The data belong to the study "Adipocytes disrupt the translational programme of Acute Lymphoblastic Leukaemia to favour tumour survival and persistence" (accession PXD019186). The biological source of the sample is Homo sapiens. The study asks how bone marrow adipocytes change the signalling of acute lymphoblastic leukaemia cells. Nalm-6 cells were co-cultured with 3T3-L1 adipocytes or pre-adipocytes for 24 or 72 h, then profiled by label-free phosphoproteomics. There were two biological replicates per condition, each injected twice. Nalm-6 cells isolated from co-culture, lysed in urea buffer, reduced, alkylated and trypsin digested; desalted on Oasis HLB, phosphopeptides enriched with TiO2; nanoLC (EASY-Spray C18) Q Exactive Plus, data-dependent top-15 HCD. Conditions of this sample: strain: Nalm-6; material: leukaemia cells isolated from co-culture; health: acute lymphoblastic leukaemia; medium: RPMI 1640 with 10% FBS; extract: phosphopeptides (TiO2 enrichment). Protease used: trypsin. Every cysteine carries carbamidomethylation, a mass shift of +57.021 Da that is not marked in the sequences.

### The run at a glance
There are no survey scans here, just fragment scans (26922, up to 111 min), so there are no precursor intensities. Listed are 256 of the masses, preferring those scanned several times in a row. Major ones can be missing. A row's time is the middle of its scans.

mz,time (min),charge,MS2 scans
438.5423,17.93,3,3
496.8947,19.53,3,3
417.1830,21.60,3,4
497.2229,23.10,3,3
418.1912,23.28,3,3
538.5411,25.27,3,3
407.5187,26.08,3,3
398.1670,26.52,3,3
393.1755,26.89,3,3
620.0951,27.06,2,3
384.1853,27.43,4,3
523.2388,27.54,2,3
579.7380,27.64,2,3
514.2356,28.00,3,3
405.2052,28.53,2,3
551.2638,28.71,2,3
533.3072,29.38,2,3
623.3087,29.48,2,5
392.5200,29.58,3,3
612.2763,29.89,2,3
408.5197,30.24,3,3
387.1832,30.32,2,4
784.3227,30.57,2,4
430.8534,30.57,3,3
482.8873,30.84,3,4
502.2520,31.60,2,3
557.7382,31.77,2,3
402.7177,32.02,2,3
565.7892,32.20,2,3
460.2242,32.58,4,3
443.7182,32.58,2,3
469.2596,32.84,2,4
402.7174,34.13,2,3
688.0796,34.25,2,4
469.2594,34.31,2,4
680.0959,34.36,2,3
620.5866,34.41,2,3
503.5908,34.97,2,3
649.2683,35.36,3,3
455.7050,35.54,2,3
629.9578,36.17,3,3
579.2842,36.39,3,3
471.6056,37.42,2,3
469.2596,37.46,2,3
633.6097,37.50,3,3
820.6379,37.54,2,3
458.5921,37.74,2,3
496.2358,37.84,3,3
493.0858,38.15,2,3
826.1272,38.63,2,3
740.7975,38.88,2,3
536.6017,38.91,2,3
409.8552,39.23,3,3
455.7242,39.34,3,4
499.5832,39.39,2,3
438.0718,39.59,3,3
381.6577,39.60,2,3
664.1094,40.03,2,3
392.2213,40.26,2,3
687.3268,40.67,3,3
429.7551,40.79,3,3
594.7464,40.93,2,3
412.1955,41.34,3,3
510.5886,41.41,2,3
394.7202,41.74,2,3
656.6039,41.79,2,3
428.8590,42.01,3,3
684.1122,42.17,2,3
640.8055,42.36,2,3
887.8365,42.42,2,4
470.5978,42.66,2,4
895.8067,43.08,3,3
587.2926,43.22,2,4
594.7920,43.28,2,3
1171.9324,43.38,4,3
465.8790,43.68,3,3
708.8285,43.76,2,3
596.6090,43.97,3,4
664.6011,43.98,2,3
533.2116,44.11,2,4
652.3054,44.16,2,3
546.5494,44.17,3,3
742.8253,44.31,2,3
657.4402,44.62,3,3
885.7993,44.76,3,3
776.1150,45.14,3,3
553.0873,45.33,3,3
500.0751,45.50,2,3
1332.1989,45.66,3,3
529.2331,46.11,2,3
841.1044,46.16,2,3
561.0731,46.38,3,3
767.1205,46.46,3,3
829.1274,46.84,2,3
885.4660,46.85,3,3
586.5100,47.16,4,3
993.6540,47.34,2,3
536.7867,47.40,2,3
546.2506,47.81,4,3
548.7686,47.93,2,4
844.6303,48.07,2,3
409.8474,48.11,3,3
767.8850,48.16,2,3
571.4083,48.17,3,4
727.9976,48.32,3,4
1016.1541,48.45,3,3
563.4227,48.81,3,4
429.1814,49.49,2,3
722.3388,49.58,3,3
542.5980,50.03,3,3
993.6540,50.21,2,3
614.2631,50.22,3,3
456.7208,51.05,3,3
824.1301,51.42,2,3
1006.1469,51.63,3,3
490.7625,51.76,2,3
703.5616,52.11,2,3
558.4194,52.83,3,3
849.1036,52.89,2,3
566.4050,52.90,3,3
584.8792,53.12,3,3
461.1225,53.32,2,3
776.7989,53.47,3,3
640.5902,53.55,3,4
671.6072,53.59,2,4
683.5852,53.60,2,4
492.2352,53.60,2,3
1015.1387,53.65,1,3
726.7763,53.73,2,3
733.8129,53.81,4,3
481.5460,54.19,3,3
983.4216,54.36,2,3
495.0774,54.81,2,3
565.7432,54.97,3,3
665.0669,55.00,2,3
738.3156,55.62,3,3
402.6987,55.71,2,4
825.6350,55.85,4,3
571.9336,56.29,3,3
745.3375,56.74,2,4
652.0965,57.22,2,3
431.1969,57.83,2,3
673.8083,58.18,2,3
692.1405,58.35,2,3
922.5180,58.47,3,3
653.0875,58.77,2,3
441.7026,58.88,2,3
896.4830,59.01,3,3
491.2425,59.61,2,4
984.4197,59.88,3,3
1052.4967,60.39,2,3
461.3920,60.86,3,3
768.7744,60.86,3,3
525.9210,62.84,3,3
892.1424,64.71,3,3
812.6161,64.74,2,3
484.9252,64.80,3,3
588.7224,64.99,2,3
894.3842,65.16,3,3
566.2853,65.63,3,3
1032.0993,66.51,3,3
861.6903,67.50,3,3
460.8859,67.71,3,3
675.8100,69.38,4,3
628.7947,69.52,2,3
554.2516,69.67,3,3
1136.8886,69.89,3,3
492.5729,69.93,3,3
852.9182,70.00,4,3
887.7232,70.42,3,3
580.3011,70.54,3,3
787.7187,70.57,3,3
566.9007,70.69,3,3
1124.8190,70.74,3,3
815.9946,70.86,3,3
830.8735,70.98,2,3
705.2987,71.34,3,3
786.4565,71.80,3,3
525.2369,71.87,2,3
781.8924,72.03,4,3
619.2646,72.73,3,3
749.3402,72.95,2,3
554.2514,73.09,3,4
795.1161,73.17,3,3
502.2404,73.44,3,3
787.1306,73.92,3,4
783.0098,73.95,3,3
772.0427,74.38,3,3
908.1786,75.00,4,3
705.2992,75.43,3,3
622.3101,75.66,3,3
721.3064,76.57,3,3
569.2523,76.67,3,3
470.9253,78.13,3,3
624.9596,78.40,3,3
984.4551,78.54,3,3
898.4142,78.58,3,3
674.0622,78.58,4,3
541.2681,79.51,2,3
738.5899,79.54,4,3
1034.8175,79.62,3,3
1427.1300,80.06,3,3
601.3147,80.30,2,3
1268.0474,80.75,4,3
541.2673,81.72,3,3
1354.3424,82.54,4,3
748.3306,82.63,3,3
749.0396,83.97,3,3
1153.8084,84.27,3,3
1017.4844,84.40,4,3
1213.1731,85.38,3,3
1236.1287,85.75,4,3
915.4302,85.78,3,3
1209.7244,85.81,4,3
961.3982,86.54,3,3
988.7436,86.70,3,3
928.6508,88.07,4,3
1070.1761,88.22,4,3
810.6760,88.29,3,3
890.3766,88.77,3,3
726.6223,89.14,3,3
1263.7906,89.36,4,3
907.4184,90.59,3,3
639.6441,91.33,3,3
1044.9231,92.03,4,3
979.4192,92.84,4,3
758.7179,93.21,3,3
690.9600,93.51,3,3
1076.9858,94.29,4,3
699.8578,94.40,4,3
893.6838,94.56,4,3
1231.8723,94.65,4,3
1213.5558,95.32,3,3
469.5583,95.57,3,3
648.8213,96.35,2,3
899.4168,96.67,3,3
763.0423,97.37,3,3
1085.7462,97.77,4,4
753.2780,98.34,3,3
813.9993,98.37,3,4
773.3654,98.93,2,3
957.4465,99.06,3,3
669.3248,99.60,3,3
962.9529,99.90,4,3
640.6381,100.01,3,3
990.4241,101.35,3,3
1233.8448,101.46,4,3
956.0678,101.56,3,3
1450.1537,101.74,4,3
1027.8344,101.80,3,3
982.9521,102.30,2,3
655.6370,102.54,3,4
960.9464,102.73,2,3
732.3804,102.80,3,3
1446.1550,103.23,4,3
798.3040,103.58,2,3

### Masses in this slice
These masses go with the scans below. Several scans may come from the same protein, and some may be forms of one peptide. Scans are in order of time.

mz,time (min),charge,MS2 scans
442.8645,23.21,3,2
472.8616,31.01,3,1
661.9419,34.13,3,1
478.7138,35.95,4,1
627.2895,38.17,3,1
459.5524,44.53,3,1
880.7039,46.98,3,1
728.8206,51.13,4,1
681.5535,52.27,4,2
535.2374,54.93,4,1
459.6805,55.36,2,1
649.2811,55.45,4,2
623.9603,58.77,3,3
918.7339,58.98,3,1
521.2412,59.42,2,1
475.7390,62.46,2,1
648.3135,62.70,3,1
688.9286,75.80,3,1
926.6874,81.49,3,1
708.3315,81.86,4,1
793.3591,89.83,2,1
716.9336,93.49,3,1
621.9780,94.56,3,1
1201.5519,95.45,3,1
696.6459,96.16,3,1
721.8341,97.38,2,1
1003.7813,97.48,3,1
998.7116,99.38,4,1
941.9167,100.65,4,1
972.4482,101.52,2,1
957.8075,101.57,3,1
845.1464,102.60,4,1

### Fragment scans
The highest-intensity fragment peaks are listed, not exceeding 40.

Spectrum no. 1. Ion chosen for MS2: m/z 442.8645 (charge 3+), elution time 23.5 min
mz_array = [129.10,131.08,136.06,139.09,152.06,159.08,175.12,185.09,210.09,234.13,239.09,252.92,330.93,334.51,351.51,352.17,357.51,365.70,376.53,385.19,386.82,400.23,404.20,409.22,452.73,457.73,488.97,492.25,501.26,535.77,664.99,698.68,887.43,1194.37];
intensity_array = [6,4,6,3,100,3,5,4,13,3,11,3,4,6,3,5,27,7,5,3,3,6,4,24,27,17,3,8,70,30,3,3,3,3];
Interpreted peaks: 131.08 = a2, 159.08 = b2, 175.12 = y1, 185.09 = int PS, 334.51 = y9^3+, 365.70 = y6^2+, 400.23 = y3, 409.22 = y7^2+, 452.73 = y8^2+, 492.25 = y9-18^2+, 501.26 = y9^2+, 535.77 = y10-98^2+
Candidate sequences:
1) GTS(ph)PSSSSRPQR	0.99

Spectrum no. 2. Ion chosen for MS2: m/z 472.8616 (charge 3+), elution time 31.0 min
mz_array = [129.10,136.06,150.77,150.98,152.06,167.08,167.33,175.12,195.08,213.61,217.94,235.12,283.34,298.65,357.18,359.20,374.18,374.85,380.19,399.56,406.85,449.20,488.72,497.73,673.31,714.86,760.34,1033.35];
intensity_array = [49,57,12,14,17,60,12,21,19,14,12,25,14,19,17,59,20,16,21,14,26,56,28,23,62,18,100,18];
Interpreted peaks: 175.12 = y1, 235.12 = int PH, 359.20 = y3, 449.20 = y8^2+, 488.72 = y9-18^2+, 497.73 = y9^2+, 673.31 = y6, 760.34 = y7
Candidate sequences:
1) SS(ph)PAPHSGPCPSR	0.80
2) S(ph)SPAPHSGPCPSR	0.15
These differ only in where the modification sits.

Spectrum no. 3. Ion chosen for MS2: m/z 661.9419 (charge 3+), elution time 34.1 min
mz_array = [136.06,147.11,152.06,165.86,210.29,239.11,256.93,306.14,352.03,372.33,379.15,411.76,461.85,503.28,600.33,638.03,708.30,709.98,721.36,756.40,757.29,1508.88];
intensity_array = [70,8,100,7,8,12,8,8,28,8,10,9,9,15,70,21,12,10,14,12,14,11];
Interpreted peaks: 147.11 = y1, 239.11 = b2, 379.15 = b7^2+, 503.28 = y5, 600.33 = y6, 757.29 = b7
Candidate sequences:
1) THCVGDSQSSASS(ph)PPATSK	0.55
2) THCVGDSQSSAS(ph)SPPATSK	0.20
3) THCVGDSQSS(ph)ASSPPATSK	0.10
4) THCVGDSQS(ph)SASSPPATSK	0.10
These differ only in where the modification sits.

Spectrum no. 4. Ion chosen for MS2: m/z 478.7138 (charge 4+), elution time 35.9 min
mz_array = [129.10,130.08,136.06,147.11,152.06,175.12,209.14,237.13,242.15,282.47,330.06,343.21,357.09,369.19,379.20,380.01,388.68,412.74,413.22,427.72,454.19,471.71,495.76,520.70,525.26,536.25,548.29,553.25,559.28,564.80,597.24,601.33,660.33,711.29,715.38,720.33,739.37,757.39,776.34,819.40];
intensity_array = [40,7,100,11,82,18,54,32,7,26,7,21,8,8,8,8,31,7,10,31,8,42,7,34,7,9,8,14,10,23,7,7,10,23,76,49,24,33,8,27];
Interpreted peaks: 175.12 = y1, 237.13 = b2-17, 343.21 = y3, 369.19 = b3, 379.20 = y7^2+, 388.68 = b8-98^2+, 427.72 = y8^2+, 520.70 = b10-18^2+, 559.28 = y5, 660.33 = y6, 739.37 = y7-18, 757.39 = y7, 776.34 = b8-98
Candidate sequences:
1) RPDHSGGS(ph)PSPPTSEPAR	0.60
2) RPDHS(ph)GGSPSPPTSEPAR	0.25
These differ only in where the modification sits.

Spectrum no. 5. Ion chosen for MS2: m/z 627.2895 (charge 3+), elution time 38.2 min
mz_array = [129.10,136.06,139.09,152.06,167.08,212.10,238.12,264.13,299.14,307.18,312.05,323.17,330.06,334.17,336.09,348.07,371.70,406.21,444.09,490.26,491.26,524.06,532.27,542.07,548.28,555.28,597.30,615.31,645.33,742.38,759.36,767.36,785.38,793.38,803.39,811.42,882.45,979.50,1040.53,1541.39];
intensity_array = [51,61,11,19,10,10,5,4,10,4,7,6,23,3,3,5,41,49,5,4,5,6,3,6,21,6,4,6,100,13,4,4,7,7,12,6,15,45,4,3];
Interpreted peaks: 212.10 = int PN, 299.14 = int PNS, 323.17 = y7^2+, 336.09 = int PAS(ph), 371.70 = y8^2+, 406.21 = y9-98^2+, 490.26 = y11-98^2+, 491.26 = y5, 548.28 = y6, 597.30 = b6-18, 615.31 = b6, 645.33 = y7, 742.38 = y8, 785.38 = b8-18, 803.39 = b8, 811.42 = y9-98, 882.45 = b9-18, 979.50 = y11-98
Candidate sequences:
1) STKPNSSTPAS(ph)PPGTASGR	0.90

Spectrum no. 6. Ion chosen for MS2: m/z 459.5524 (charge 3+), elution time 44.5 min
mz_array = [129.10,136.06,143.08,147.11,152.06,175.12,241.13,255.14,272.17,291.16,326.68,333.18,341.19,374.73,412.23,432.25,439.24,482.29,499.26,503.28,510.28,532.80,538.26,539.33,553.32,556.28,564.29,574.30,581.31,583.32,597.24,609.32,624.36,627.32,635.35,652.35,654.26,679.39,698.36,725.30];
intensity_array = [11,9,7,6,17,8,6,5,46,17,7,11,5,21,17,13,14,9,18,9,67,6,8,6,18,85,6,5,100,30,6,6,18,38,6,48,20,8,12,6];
Interpreted peaks: 147.11 = y1, 291.16 = b7^2+, 326.68 = b8^2+, 439.24 = int PGARG, 482.29 = a6, 510.28 = b6, 553.32 = a7, 564.29 = b7-17, 581.31 = b7, 624.36 = a8, 652.35 = b8, 725.30 = y6
Candidate sequences:
1) APGARGAATAMDCK	0.40

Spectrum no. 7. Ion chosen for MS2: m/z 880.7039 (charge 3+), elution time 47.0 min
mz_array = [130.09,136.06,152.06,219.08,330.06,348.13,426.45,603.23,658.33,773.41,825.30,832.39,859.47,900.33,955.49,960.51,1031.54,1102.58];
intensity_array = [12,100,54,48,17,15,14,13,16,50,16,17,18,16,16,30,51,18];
Interpreted peaks: 130.09 = y1-17, 219.08 = b2, 348.13 = b3, 825.30 = b8, 859.47 = y7, 960.51 = y8, 1031.54 = y9, 1102.58 = y10
Candidate sequences:
1) M(ox)AEESSSSSSSSS(ph)PTAATSQQQQLK	0.40
2) M(ox)AEESSSSSSSS(ph)SPTAATSQQQQLK	0.10
3) M(ox)AEESSSSSS(ph)SSSPTAATSQQQQLK	0.05
4) M(ox)AEESSSSSSS(ph)SSPTAATSQQQQLK	0.05
These differ only in where the modification sits.

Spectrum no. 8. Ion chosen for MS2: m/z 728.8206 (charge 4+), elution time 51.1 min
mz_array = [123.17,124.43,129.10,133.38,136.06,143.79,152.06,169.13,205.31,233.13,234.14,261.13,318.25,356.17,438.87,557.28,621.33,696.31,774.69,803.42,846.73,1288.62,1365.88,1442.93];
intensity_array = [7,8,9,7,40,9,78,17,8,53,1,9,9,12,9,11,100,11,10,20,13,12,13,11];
Interpreted peaks: 129.10 = y1-18, 233.13 = a2, 234.14 = y2, 261.13 = b2, 621.33 = y11^2+, 803.42 = y15-98^2+
Candidate sequences:
1) M(ox)ITNSLNHDS(ph)PPST(ph)PPRRPDTSTSK	0.30
2) M(ox)ITNSLNHDS(ph)PPS(ph)TPPRRPDTSTSK	0.10
3) M(ox)ITNS(ph)LNHDSPPST(ph)PPRRPDTSTSK	0.05
4) M(ox)IT(ph)NSLNHDSPPST(ph)PPRRPDTSTSK	0.05
These differ only in where the modification sits.

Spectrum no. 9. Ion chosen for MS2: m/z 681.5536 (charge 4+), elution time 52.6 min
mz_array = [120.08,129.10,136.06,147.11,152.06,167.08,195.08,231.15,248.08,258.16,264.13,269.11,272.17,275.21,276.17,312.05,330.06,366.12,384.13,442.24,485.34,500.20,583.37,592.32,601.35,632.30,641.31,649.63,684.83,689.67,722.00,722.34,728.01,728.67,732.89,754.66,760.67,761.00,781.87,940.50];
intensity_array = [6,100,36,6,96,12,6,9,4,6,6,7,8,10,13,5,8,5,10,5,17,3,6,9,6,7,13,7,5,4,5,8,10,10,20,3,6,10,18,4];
Interpreted peaks: 120.08 = immonium F, 129.10 = y1-18, 147.11 = y1, 258.16 = b2-18, 275.21 = y2, 276.17 = b2, 442.24 = b4-98, 485.34 = y4, 592.32 = y11-98^2+, 632.30 = y11-18^2+, 641.31 = y11^2+, 684.83 = y12^2+, 732.89 = y14-98^2+, 781.87 = y14^2+
Candidate sequences:
1) KFPS(ph)PPHSSN(deam)GHSPQDTS(ph)TSPIKK isolated at M+1	0.80
2) KFPS(ph)PPHSSNGHSPQDTSTS(ph)PIKK isolated at M+2	0.05

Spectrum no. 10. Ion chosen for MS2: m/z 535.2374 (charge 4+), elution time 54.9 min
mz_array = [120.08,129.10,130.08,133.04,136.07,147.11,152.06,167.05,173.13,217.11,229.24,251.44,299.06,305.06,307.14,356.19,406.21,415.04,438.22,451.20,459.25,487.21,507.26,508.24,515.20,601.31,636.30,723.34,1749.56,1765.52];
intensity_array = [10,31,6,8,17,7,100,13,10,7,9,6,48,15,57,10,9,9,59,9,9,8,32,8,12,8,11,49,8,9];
Interpreted peaks: 129.10 = y1-18, 130.08 = y1-17, 133.04 = immonium C(cam), 147.11 = y1, 305.06 = b2, 307.14 = y2, 406.21 = y3, 451.20 = b7^2+, 487.21 = a4, 507.26 = y4, 515.20 = b4, 636.30 = y5, 723.34 = y6
Candidate sequences:
1) HS(ph)PIKEEPCGSLSETVCK	0.99

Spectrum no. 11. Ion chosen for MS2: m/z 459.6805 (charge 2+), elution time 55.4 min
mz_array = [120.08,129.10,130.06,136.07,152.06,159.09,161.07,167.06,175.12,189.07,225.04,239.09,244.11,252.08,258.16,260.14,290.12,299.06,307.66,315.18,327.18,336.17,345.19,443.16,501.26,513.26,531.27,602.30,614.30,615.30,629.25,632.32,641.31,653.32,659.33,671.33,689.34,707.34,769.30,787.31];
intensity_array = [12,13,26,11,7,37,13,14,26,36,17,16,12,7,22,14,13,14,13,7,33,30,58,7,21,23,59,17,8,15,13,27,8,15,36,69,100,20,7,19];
Interpreted peaks: 161.07 = a2, 175.12 = y1, 189.07 = b2, 258.16 = y2-98, 290.12 = b3, 345.19 = y3-98, 443.16 = y3, 531.27 = y4-98, 629.25 = y4, 632.32 = y5-98, 689.34 = y6-98, 769.30 = y6-18, 787.31 = y6
Candidate sequences:
1) MGTWST(ph)R	0.95

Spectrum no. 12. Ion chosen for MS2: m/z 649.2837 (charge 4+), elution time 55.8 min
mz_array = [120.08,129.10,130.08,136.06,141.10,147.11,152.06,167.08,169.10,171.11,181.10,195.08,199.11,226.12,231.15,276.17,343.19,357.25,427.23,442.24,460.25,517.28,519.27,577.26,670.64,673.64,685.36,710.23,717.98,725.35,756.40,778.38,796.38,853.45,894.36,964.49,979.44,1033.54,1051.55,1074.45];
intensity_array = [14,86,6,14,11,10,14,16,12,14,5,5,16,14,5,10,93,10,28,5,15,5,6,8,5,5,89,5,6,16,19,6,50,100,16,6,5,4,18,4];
Interpreted peaks: none
Candidate sequences: unidentified

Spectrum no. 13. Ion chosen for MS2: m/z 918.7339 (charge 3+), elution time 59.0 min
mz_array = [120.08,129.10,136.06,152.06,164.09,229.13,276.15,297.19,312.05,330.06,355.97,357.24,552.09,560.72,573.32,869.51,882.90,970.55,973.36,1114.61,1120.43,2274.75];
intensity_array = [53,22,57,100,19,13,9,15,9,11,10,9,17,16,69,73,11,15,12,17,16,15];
Interpreted peaks: 120.08 = immonium F, 129.10 = y1-18, 276.15 = y2, 297.19 = int PAK, 560.72 = b11-98^2+, 573.32 = y5, 869.51 = y8, 970.55 = y9, 1114.61 = y11, 1120.43 = b11-98
Candidate sequences:
1) RFGDSS(ph)DSDNGFSSTGSTPAKPTVEK	0.20
2) RFGDSSDS(ph)DNGFSSTGSTPAKPTVEK	0.20
3) RFGDS(ph)SDSDNGFSSTGSTPAKPTVEK	0.20
These differ only in where the modification sits.

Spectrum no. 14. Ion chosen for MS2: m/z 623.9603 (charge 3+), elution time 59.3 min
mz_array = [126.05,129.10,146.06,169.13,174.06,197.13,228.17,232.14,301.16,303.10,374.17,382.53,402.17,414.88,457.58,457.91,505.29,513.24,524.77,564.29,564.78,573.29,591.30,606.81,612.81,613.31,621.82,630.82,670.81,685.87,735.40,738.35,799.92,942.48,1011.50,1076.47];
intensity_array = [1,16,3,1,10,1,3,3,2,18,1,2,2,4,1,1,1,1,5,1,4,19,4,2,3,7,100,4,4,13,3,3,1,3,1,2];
Interpreted peaks: 146.06 = a1, 174.06 = b1, 228.17 = int VK, 232.14 = y2, 301.16 = y3-98, 303.10 = b2, 374.17 = a3, 402.17 = b3, 505.29 = int PPPGR, 513.24 = b4-17, 524.77 = y10-98^2+, 573.29 = y11-98^2+, 591.30 = precursor-98^3+, 621.82 = b11-17^2+, 670.81 = y12^2+, 685.87 = y13-98^2+, 735.40 = y14-98^2+, 738.35 = y7-98, 799.92 = y15-98^2+
Candidate sequences:
1) (ac)-MEVKPPPGRPQPDS(ph)GR	0.99

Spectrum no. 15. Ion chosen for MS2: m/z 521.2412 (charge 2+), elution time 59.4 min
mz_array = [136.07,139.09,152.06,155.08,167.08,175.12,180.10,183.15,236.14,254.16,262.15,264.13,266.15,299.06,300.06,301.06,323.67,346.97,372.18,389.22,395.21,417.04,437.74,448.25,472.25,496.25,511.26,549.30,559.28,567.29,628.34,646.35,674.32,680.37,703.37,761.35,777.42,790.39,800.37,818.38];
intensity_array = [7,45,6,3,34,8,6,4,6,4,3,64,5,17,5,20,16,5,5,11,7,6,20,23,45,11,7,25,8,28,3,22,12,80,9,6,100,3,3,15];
Interpreted peaks: 167.08 = b2-98, 175.12 = y1, 264.13 = b3-98, 389.22 = y7^2+, 395.21 = y3, 437.74 = y8^2+, 448.25 = b5-98, 472.25 = precursor-98^2+, 496.25 = y4, 549.30 = b6-98, 567.29 = y5, 680.37 = y6, 777.42 = y7
Candidate sequences:
1) S(ph)PPLATGYR	0.99

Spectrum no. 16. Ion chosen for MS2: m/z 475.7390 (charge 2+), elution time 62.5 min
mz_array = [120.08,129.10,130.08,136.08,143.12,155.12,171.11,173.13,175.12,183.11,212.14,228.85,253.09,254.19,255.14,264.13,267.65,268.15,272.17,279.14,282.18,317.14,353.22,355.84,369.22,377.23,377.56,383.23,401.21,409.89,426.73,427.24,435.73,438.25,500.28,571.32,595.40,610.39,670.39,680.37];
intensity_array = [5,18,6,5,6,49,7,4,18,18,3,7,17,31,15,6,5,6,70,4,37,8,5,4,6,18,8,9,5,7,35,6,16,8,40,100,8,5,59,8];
Interpreted peaks: 143.12 = int VA-28, 171.11 = int VA, 175.12 = y1, 183.11 = b2-98, 253.09 = a2, 255.14 = y2-17, 272.17 = y2, 282.18 = b3-98, 353.22 = b4-98, 383.23 = y7-18^2+, 401.21 = y3, 500.28 = y4, 571.32 = y5, 670.39 = y6
Candidate sequences:
1) S(ph)IVAVEPR	0.99

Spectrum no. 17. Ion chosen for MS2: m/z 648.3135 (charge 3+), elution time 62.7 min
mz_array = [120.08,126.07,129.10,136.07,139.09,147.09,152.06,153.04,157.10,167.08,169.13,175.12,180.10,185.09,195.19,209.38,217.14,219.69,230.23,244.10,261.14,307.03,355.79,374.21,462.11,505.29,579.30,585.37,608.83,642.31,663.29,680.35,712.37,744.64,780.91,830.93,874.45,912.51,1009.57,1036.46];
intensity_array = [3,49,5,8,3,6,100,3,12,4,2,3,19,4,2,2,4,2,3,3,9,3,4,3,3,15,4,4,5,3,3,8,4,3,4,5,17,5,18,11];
Interpreted peaks: 157.10 = a2, 167.08 = b2-18, 175.12 = y1, 185.09 = b2, 505.29 = y9^2+, 585.37 = y5, 642.31 = precursor-18^3+, 680.35 = y13-98^2+, 830.93 = y16-98^2+, 874.45 = y17-98^2+, 912.51 = y8, 1009.57 = y9
Candidate sequences:
1) PSTTVGSHS(ph)PPETPVLTR	0.55
2) PSTTVGS(ph)HSPPETPVLTR	0.30
These differ only in where the modification sits.

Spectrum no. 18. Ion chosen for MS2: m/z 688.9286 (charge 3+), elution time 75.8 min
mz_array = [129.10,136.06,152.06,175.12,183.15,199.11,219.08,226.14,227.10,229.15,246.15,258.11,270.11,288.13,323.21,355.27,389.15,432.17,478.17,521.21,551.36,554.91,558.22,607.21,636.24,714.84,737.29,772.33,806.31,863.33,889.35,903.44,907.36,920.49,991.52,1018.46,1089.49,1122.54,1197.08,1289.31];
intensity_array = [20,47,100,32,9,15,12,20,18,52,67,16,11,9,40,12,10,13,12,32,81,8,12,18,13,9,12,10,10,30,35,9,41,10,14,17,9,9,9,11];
Interpreted peaks: 175.12 = y1, 219.08 = b2, 246.15 = y2, 478.17 = b4, 521.21 = y4, 607.21 = b5, 636.24 = y5, 737.29 = y6, 806.31 = y7-98, 907.36 = y8-98
Candidate sequences:
1) MSMQELNPETS(ph)TDCDAR	0.85
2) MSMQELNPET(ph)STDCDAR	0.05
3) MSMQELNPETST(ph)DCDAR	0.05
These differ only in where the modification sits.

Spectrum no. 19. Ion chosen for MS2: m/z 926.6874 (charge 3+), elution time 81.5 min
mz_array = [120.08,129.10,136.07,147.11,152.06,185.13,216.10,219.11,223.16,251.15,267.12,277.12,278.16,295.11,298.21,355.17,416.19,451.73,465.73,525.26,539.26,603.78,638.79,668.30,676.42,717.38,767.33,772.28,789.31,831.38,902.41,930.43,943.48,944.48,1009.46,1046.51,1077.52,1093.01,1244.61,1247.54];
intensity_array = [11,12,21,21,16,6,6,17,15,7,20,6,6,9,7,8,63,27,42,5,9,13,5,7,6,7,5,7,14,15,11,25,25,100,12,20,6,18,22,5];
Interpreted peaks: 120.08 = immonium F, 129.10 = y1-18, 147.11 = y1, 223.16 = a2, 251.15 = b2, 278.16 = y2, 416.19 = b7^2+, 465.73 = b8^2+, 539.26 = b9^2+, 603.78 = b10^2+, 668.30 = b11^2+, 767.33 = b13-98^2+, 831.38 = b7, 930.43 = b8, 1077.52 = b9
Candidate sequences:
1) HIVNHDDVFEES(ph)EELS(ph)SDEEMK	0.40
2) HIVNHDDVFEES(ph)EELSS(ph)DEEMK	0.30
3) HIVNHDDVFEESEELS(ph)S(ph)DEEMK	0.15
These differ only in where the modification sits.

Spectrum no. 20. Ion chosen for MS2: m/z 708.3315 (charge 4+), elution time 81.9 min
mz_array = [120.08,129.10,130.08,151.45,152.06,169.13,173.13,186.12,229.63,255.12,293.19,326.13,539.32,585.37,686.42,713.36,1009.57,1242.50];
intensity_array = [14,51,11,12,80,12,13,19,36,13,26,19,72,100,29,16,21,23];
Interpreted peaks: 186.12 = y3-18^2+, 293.19 = y5^2+, 326.13 = b3, 585.37 = y5, 686.42 = y6, 1009.57 = y9
Candidate sequences:
1) (pyro)-QDVVGKT(ph)PPSTTVGSHS(ph)PPETPVLTR	0.20
2) (pyro)-QDVVGKTPPS(ph)TTVGSHS(ph)PPETPVLTR	0.05
3) (pyro)-QDVVGKTPPSTTVGS(ph)HS(ph)PPETPVLTR	0.05
These differ only in where the modification sits.

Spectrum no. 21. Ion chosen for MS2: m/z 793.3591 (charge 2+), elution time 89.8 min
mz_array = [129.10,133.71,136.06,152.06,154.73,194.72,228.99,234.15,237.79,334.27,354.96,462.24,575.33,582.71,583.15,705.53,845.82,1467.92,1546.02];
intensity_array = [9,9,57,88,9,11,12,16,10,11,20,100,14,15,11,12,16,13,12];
Interpreted peaks: 129.10 = y1-18, 234.15 = y2, 462.24 = y4, 575.33 = y5
Candidate sequences:
1) QNSVNS(ph)GMLLPMSK	0.35
2) QNS(ph)VNSGMLLPMSK	0.20
These differ only in where the modification sits.

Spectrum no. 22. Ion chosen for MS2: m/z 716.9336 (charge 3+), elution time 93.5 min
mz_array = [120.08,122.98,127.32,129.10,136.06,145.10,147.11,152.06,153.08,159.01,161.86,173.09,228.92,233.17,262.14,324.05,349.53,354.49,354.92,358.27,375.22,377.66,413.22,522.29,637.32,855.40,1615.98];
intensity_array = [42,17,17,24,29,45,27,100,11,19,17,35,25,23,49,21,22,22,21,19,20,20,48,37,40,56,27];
Interpreted peaks: 120.08 = immonium F, 129.10 = y1-18, 145.10 = a2, 147.11 = y1, 173.09 = b2, 262.14 = y2, 375.22 = y3, 522.29 = y4, 637.32 = y5, 855.40 = y7
Candidate sequences:
1) ATS(ph)SHFSAS(ph)EESMDFLDK	0.20
2) ATS(ph)SHFS(ph)ASEESMDFLDK	0.15
3) ATSS(ph)HFSAS(ph)EESMDFLDK	0.15
4) ATSSHFS(ph)AS(ph)EESMDFLDK	0.15
These differ only in where the modification sits.

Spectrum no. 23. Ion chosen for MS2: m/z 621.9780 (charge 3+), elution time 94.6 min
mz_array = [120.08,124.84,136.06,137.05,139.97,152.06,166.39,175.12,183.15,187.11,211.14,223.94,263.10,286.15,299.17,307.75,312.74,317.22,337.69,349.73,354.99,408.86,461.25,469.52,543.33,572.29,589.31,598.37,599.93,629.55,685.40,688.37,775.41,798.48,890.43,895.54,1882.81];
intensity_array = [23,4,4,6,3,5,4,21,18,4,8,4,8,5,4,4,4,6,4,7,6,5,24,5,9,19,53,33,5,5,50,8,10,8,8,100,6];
Interpreted peaks: 175.12 = y1, 183.15 = int PL-28, 211.14 = int PL, 598.37 = y5, 685.40 = y6, 688.37 = y12^2+, 798.48 = y7, 895.54 = y8
Candidate sequences:
1) SDSQAS(ph)LTVPLSPQVVR	0.30
2) SDSQASLT(ph)VPLSPQVVR	0.25
3) S(ph)DSQASLTVPLSPQVVR	0.20
4) SDS(ph)QASLTVPLSPQVVR	0.15
These differ only in where the modification sits.

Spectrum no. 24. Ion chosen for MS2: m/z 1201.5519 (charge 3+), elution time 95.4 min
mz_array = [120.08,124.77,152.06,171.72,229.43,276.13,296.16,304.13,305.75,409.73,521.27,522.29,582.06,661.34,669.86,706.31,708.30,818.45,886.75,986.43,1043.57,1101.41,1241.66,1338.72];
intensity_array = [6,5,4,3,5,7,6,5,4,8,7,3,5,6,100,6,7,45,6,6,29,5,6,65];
Interpreted peaks: 120.08 = immonium F, 276.13 = int FQ, 304.13 = b3-18, 409.73 = y8^2+, 521.27 = int PPTPQ, 522.29 = y10^2+, 661.34 = y13-17^2+, 669.86 = y13^2+, 818.45 = y8, 1043.57 = y10, 1241.66 = y12, 1338.72 = y13
Candidate sequences:
1) SSFQITSVTTDY(ph)EGPGSPGASDPPTPQPPTGPPPR	0.15
2) SSFQITSVTTDYEGPGS(ph)PGASDPPTPQPPTGPPPR	0.15
3) S(ph)SFQITSVTTDYEGPGSPGASDPPTPQPPTGPPPR	0.10
4) SS(ph)FQITSVTTDYEGPGSPGASDPPTPQPPTGPPPR	0.05
These differ only in where the modification sits.

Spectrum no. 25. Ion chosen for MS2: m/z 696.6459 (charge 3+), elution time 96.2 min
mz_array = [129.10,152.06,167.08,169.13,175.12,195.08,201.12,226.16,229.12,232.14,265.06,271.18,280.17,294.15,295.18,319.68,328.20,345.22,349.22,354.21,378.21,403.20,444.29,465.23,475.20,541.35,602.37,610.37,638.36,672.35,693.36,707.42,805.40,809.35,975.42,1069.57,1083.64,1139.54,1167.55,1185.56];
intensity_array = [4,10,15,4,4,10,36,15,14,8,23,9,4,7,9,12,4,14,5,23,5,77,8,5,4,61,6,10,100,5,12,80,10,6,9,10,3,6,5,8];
Interpreted peaks: 175.12 = y1, 201.12 = a2, 226.16 = int PK, 229.12 = b2, 232.14 = y2, 265.06 = int S(ph)P, 271.18 = y5^2+, 328.20 = y3-17, 345.22 = y3, 354.21 = y7-98^2+, 403.20 = y7^2+, 444.29 = y4, 475.20 = int PS(ph)PI, 541.35 = y5, 610.37 = y6-98, 707.42 = y7-98, 805.40 = y7, 809.35 = b7, 975.42 = b9-98, 1185.56 = b11-98
Candidate sequences:
1) DLSTS(ph)PKPS(ph)PIPS(ph)PVLGR	0.55
2) DLS(ph)TSPKPS(ph)PIPS(ph)PVLGR	0.15
3) DLST(ph)SPKPS(ph)PIPS(ph)PVLGR	0.10
4) DLS(ph)TS(ph)PKPSPIPS(ph)PVLGR	0.10
These differ only in where the modification sits.

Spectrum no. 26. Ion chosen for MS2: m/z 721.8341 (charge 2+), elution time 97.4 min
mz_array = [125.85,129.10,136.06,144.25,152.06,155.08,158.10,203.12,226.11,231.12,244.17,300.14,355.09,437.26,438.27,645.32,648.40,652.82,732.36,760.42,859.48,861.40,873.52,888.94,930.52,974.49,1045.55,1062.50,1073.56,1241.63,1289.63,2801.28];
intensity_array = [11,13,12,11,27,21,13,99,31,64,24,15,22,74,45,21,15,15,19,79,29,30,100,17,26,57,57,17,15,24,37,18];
Interpreted peaks: 300.14 = b3-98, 760.42 = y6, 859.48 = y7, 930.52 = y8, 1045.55 = y9
Candidate sequences:
1) MS(ph)VDAVEIETLR	0.90

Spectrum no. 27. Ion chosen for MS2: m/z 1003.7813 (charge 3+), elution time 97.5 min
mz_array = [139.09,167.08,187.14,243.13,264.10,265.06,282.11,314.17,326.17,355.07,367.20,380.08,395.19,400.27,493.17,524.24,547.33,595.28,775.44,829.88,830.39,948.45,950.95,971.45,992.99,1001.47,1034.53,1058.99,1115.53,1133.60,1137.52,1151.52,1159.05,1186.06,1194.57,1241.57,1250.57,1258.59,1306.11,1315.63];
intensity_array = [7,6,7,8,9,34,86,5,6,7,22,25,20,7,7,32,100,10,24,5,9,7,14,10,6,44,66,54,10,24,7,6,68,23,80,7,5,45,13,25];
Interpreted peaks: 167.08 = b2-98, 243.13 = int LE, 265.06 = b2, 282.11 = b3-98, 314.17 = int LEA, 326.17 = int PDL, 380.08 = b3, 395.19 = b4-98, 400.27 = y3, 493.17 = b4, 524.24 = b5-98, 547.33 = y4, 595.28 = b6-98, 775.44 = y6, 829.88 = y14^2+, 830.39 = y14^2+ isotope, 950.95 = y16^2+, 1001.47 = y17^2+, 1034.53 = y9, 1058.99 = y18^2+, 1115.53 = y19^2+, 1133.60 = y10, 1159.05 = y20^2+, 1186.06 = y21-17^2+, 1194.57 = y21^2+, 1250.57 = y22-17^2+, 1315.63 = y23^2+
Candidate sequences:
1) S(ph)PDLEASLDTLENNCHVGSDIDFRPK	0.99

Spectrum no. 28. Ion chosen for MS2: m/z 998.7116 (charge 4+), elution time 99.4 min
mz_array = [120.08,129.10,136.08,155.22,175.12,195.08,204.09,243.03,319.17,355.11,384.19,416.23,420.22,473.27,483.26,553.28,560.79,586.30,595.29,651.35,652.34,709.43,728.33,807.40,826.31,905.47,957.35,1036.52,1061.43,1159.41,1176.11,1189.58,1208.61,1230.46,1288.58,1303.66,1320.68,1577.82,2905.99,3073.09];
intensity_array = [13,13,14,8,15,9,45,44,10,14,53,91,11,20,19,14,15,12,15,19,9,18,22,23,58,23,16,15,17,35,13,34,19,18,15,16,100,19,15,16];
Interpreted peaks: 120.08 = immonium F, 175.12 = y1, 319.17 = y3, 384.19 = int PTNA, 416.23 = y4, 473.27 = b5, 483.26 = int PTNAV, 560.79 = b11^2+, 595.29 = b12-18^2+, 728.33 = y8-98, 826.31 = y8, 905.47 = b9, 957.35 = y9, 1061.43 = y11-98, 1159.41 = y11, 1189.58 = b12-18, 1230.46 = y12, 1303.66 = b13-17, 1320.68 = b13
Candidate sequences:
1) KSAVSPSTFNTSIPTNAVSVVSSVDSAQASDMGGES(ph)PGSR	0.90

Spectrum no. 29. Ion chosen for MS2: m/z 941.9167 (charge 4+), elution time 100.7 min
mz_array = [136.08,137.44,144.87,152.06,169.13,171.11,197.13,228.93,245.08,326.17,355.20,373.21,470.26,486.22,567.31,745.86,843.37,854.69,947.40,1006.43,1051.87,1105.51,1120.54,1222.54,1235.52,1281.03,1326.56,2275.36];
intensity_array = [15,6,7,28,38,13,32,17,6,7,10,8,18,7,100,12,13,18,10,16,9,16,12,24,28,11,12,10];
Interpreted peaks: 136.08 = immonium Y, 169.13 = int VP-28, 171.11 = b2, 197.13 = int VP, 245.08 = int ED, 326.17 = int PVE, 355.20 = y3-18, 373.21 = y3, 470.26 = y4, 567.31 = y5, 843.37 = b8, 1006.43 = b9, 1105.51 = b10, 1235.52 = y11, 1281.03 = y22^2+
Candidate sequences:
1) GLLEDEADYVVPVEDNDENYIHPTESSS(ph)PPPEK	0.50
2) GLLEDEADYVVPVEDNDENYIHPTES(ph)SSPPPEK	0.20
3) GLLEDEADYVVPVEDNDENYIHPTESS(ph)SPPPEK	0.15
4) GLLEDEADYVVPVEDNDENYIHPT(ph)ESSSPPPEK	0.05
These differ only in where the modification sits.

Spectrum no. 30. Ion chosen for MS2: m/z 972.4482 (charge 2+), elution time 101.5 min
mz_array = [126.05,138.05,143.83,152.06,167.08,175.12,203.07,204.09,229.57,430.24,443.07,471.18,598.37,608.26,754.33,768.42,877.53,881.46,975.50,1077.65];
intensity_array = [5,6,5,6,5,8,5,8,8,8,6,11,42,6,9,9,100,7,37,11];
Interpreted peaks: 175.12 = y1, 203.07 = b2, 471.18 = b5-98, 598.37 = y5, 877.53 = y8-98, 975.50 = y8, 1077.65 = y10-98
Candidate sequences:
1) SDS(ph)QASLTVPLS(ph)PQVVR	0.40
2) SDSQAS(ph)LTVPLS(ph)PQVVR	0.25
3) S(ph)DSQASLTVPLS(ph)PQVVR	0.20
These differ only in where the modification sits.

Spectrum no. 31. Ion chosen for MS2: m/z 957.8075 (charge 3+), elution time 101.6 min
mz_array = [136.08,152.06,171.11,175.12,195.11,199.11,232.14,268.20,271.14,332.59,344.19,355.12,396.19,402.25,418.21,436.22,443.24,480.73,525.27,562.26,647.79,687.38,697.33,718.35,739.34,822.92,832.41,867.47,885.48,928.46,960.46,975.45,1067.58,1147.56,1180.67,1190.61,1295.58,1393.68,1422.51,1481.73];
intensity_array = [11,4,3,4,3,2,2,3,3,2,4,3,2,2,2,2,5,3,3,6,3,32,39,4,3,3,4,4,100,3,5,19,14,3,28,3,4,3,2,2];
Interpreted peaks: 136.08 = immonium Y, 171.11 = int GL, 175.12 = y1, 195.11 = int PP, 199.11 = int TP, 232.14 = y2, 271.14 = int GNV, 344.19 = y7^2+, 396.19 = int PPGSG, 402.25 = y4, 436.22 = int PPPGS, 443.24 = y9^2+, 687.38 = y7, 867.47 = y9-18, 885.48 = y9, 1067.58 = y11-98, 1147.56 = y11-18, 1180.67 = y12-98
Candidate sequences:
1) VTPPPGSGPQNQYGNVLS(ph)LPTPTSGLGR	0.90

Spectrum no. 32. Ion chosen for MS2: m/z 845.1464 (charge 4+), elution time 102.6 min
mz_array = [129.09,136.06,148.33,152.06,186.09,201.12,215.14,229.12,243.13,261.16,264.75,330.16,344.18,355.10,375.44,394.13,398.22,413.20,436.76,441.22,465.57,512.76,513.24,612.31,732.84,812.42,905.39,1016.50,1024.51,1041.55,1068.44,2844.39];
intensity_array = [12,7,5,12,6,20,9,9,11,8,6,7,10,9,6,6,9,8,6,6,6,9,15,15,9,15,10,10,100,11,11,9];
Interpreted peaks: 186.09 = int GQ, 201.12 = int SI, 215.14 = a2, 229.12 = int ID, 243.13 = b2, 261.16 = y2, 344.18 = b3, 398.22 = y3, 413.20 = b4-18, 512.76 = y9^2+, 513.24 = y4, 612.31 = y5, 732.84 = y13-98^2+, 812.42 = y7, 905.39 = y16-98^2+, 1024.51 = y9, 1068.44 = y18^2+
Candidate sequences:
1) IETSIGQSTVIIDLTEDS(ph)NEQPDSLVDHNK	0.85
2) IETSIGQSTVIIDLT(ph)EDSNEQPDSLVDHNK	0.05
These differ only in where the modification sits.

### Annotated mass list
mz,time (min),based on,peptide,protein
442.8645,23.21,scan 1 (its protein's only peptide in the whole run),GTS(ph)PSSSSRPQR,NUP93 (rests on one peptide)
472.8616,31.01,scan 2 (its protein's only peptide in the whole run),SS(ph)PAPHSGPCPSR (site uncertain),PRR5 (rests on one peptide)
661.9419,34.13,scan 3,THCVGDSQSSASS(ph)PPATSK (site uncertain),ZNF335
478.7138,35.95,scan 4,RPDHSGGS(ph)PSPPTSEPAR (site uncertain),SNIP1
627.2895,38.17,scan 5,STKPNSSTPAS(ph)PPGTASGR,BLNK
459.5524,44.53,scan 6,APGARGAATAMDCK (only a guess),"CHAF1A, if the peptide is right"
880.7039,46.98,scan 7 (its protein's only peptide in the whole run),M(ox)AEESSSSSSSSS(ph)PTAATSQQQQLK (only a guess),"CUL4B, if the peptide is right (rests on one peptide)"
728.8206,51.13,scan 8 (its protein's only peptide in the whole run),M(ox)ITNSLNHDS(ph)PPST(ph)PPRRPDTSTSK (only a guess),"C19orf47, if the peptide is right (rests on one peptide)"
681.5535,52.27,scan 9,KFPS(ph)PPHSSN(deam)GHSPQDTS(ph)TSPIKK isolated at M+1 (modification uncertain),ZMYND8
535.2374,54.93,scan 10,HS(ph)PIKEEPCGSLSETVCK,MSL1
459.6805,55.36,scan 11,MGTWST(ph)R,CD19
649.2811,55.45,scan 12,unknown,-
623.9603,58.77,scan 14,(ac)-MEVKPPPGRPQPDS(ph)GR,HNRNPA3
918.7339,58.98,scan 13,RFGDSS(ph)DSDNGFSSTGSTPAKPTVEK (only a guess),"DCP2, if the peptide is right"
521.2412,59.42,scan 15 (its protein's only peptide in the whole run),S(ph)PPLATGYR,RBM23 (rests on one peptide)
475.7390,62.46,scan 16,S(ph)IVAVEPR,ZMYM4
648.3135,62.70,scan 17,PSTTVGSHS(ph)PPETPVLTR (site uncertain),ZMYND8
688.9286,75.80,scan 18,MSMQELNPETS(ph)TDCDAR (site uncertain),BLM
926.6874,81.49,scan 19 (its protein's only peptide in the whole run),HIVNHDDVFEES(ph)EELS(ph)SDEEMK (site uncertain),ERBIN (rests on one peptide)
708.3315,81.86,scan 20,(pyro)-QDVVGKT(ph)PPSTTVGSHS(ph)PPETPVLTR (only a guess),"ZMYND8, if the peptide is right"
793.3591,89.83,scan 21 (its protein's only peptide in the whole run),QNSVNS(ph)GMLLPMSK (only a guess),"PHLPP2, if the peptide is right (rests on one peptide)"
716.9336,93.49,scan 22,ATS(ph)SHFSAS(ph)EESMDFLDK (only a guess),"ZMYND8, if the peptide is right"
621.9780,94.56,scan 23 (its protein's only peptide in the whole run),SDSQAS(ph)LTVPLSPQVVR (site uncertain),SMCR8 (rests on one peptide)
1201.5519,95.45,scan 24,SSFQITSVTTDY(ph)EGPGSPGASDPPTPQPPTGPPPR (only a guess),"TSC22D4, if the peptide is right"
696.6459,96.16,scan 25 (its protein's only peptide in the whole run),DLSTS(ph)PKPS(ph)PIPS(ph)PVLGR (site uncertain),EHBP1 (rests on one peptide)
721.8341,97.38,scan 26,MS(ph)VDAVEIETLR,GTF2I
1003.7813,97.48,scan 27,S(ph)PDLEASLDTLENNCHVGSDIDFRPK,CHAF1A
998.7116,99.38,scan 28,KSAVSPSTFNTSIPTNAVSVVSSVDSAQASDMGGES(ph)PGSR,LRBA
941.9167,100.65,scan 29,GLLEDEADYVVPVEDNDENYIHPTESSS(ph)PPPEK (site uncertain),BLNK
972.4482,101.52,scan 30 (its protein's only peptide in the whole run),SDS(ph)QASLTVPLS(ph)PQVVR (site uncertain),SMCR8 (rests on one peptide)
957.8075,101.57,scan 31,VTPPPGSGPQNQYGNVLS(ph)LPTPTSGLGR,CD19
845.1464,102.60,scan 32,IETSIGQSTVIIDLTEDS(ph)NEQPDSLVDHNK (site uncertain),CHAF1A

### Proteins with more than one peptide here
- Scans 5 and 29: 2 peptides of B-cell linker protein (BLNK, Q8WV28). These scans cover residues 170-202 and 209-227 of its 456 residues.
- Scans 9 and 17: 2 peptides of MYND-type zinc finger-containing chromatin reader ZMYND8 (ZMYND8, Q9ULU4). These scans cover residues 21-44 and 748-765 of its 1186 residues. Scans 20 and 22 may belong here too.
- Scans 11 and 31: 2 peptides of B-lymphocyte antigen CD19 (CD19, P15391). These scans cover residues 336-363 and 550-556 of its 556 residues.
- Scans 27 and 32: 2 peptides of Chromatin assembly factor 1 subunit A (CHAF1A, Q13111). These scans cover residues 65-90 and 106-135 of its 956 residues. Scan 6 may belong here too.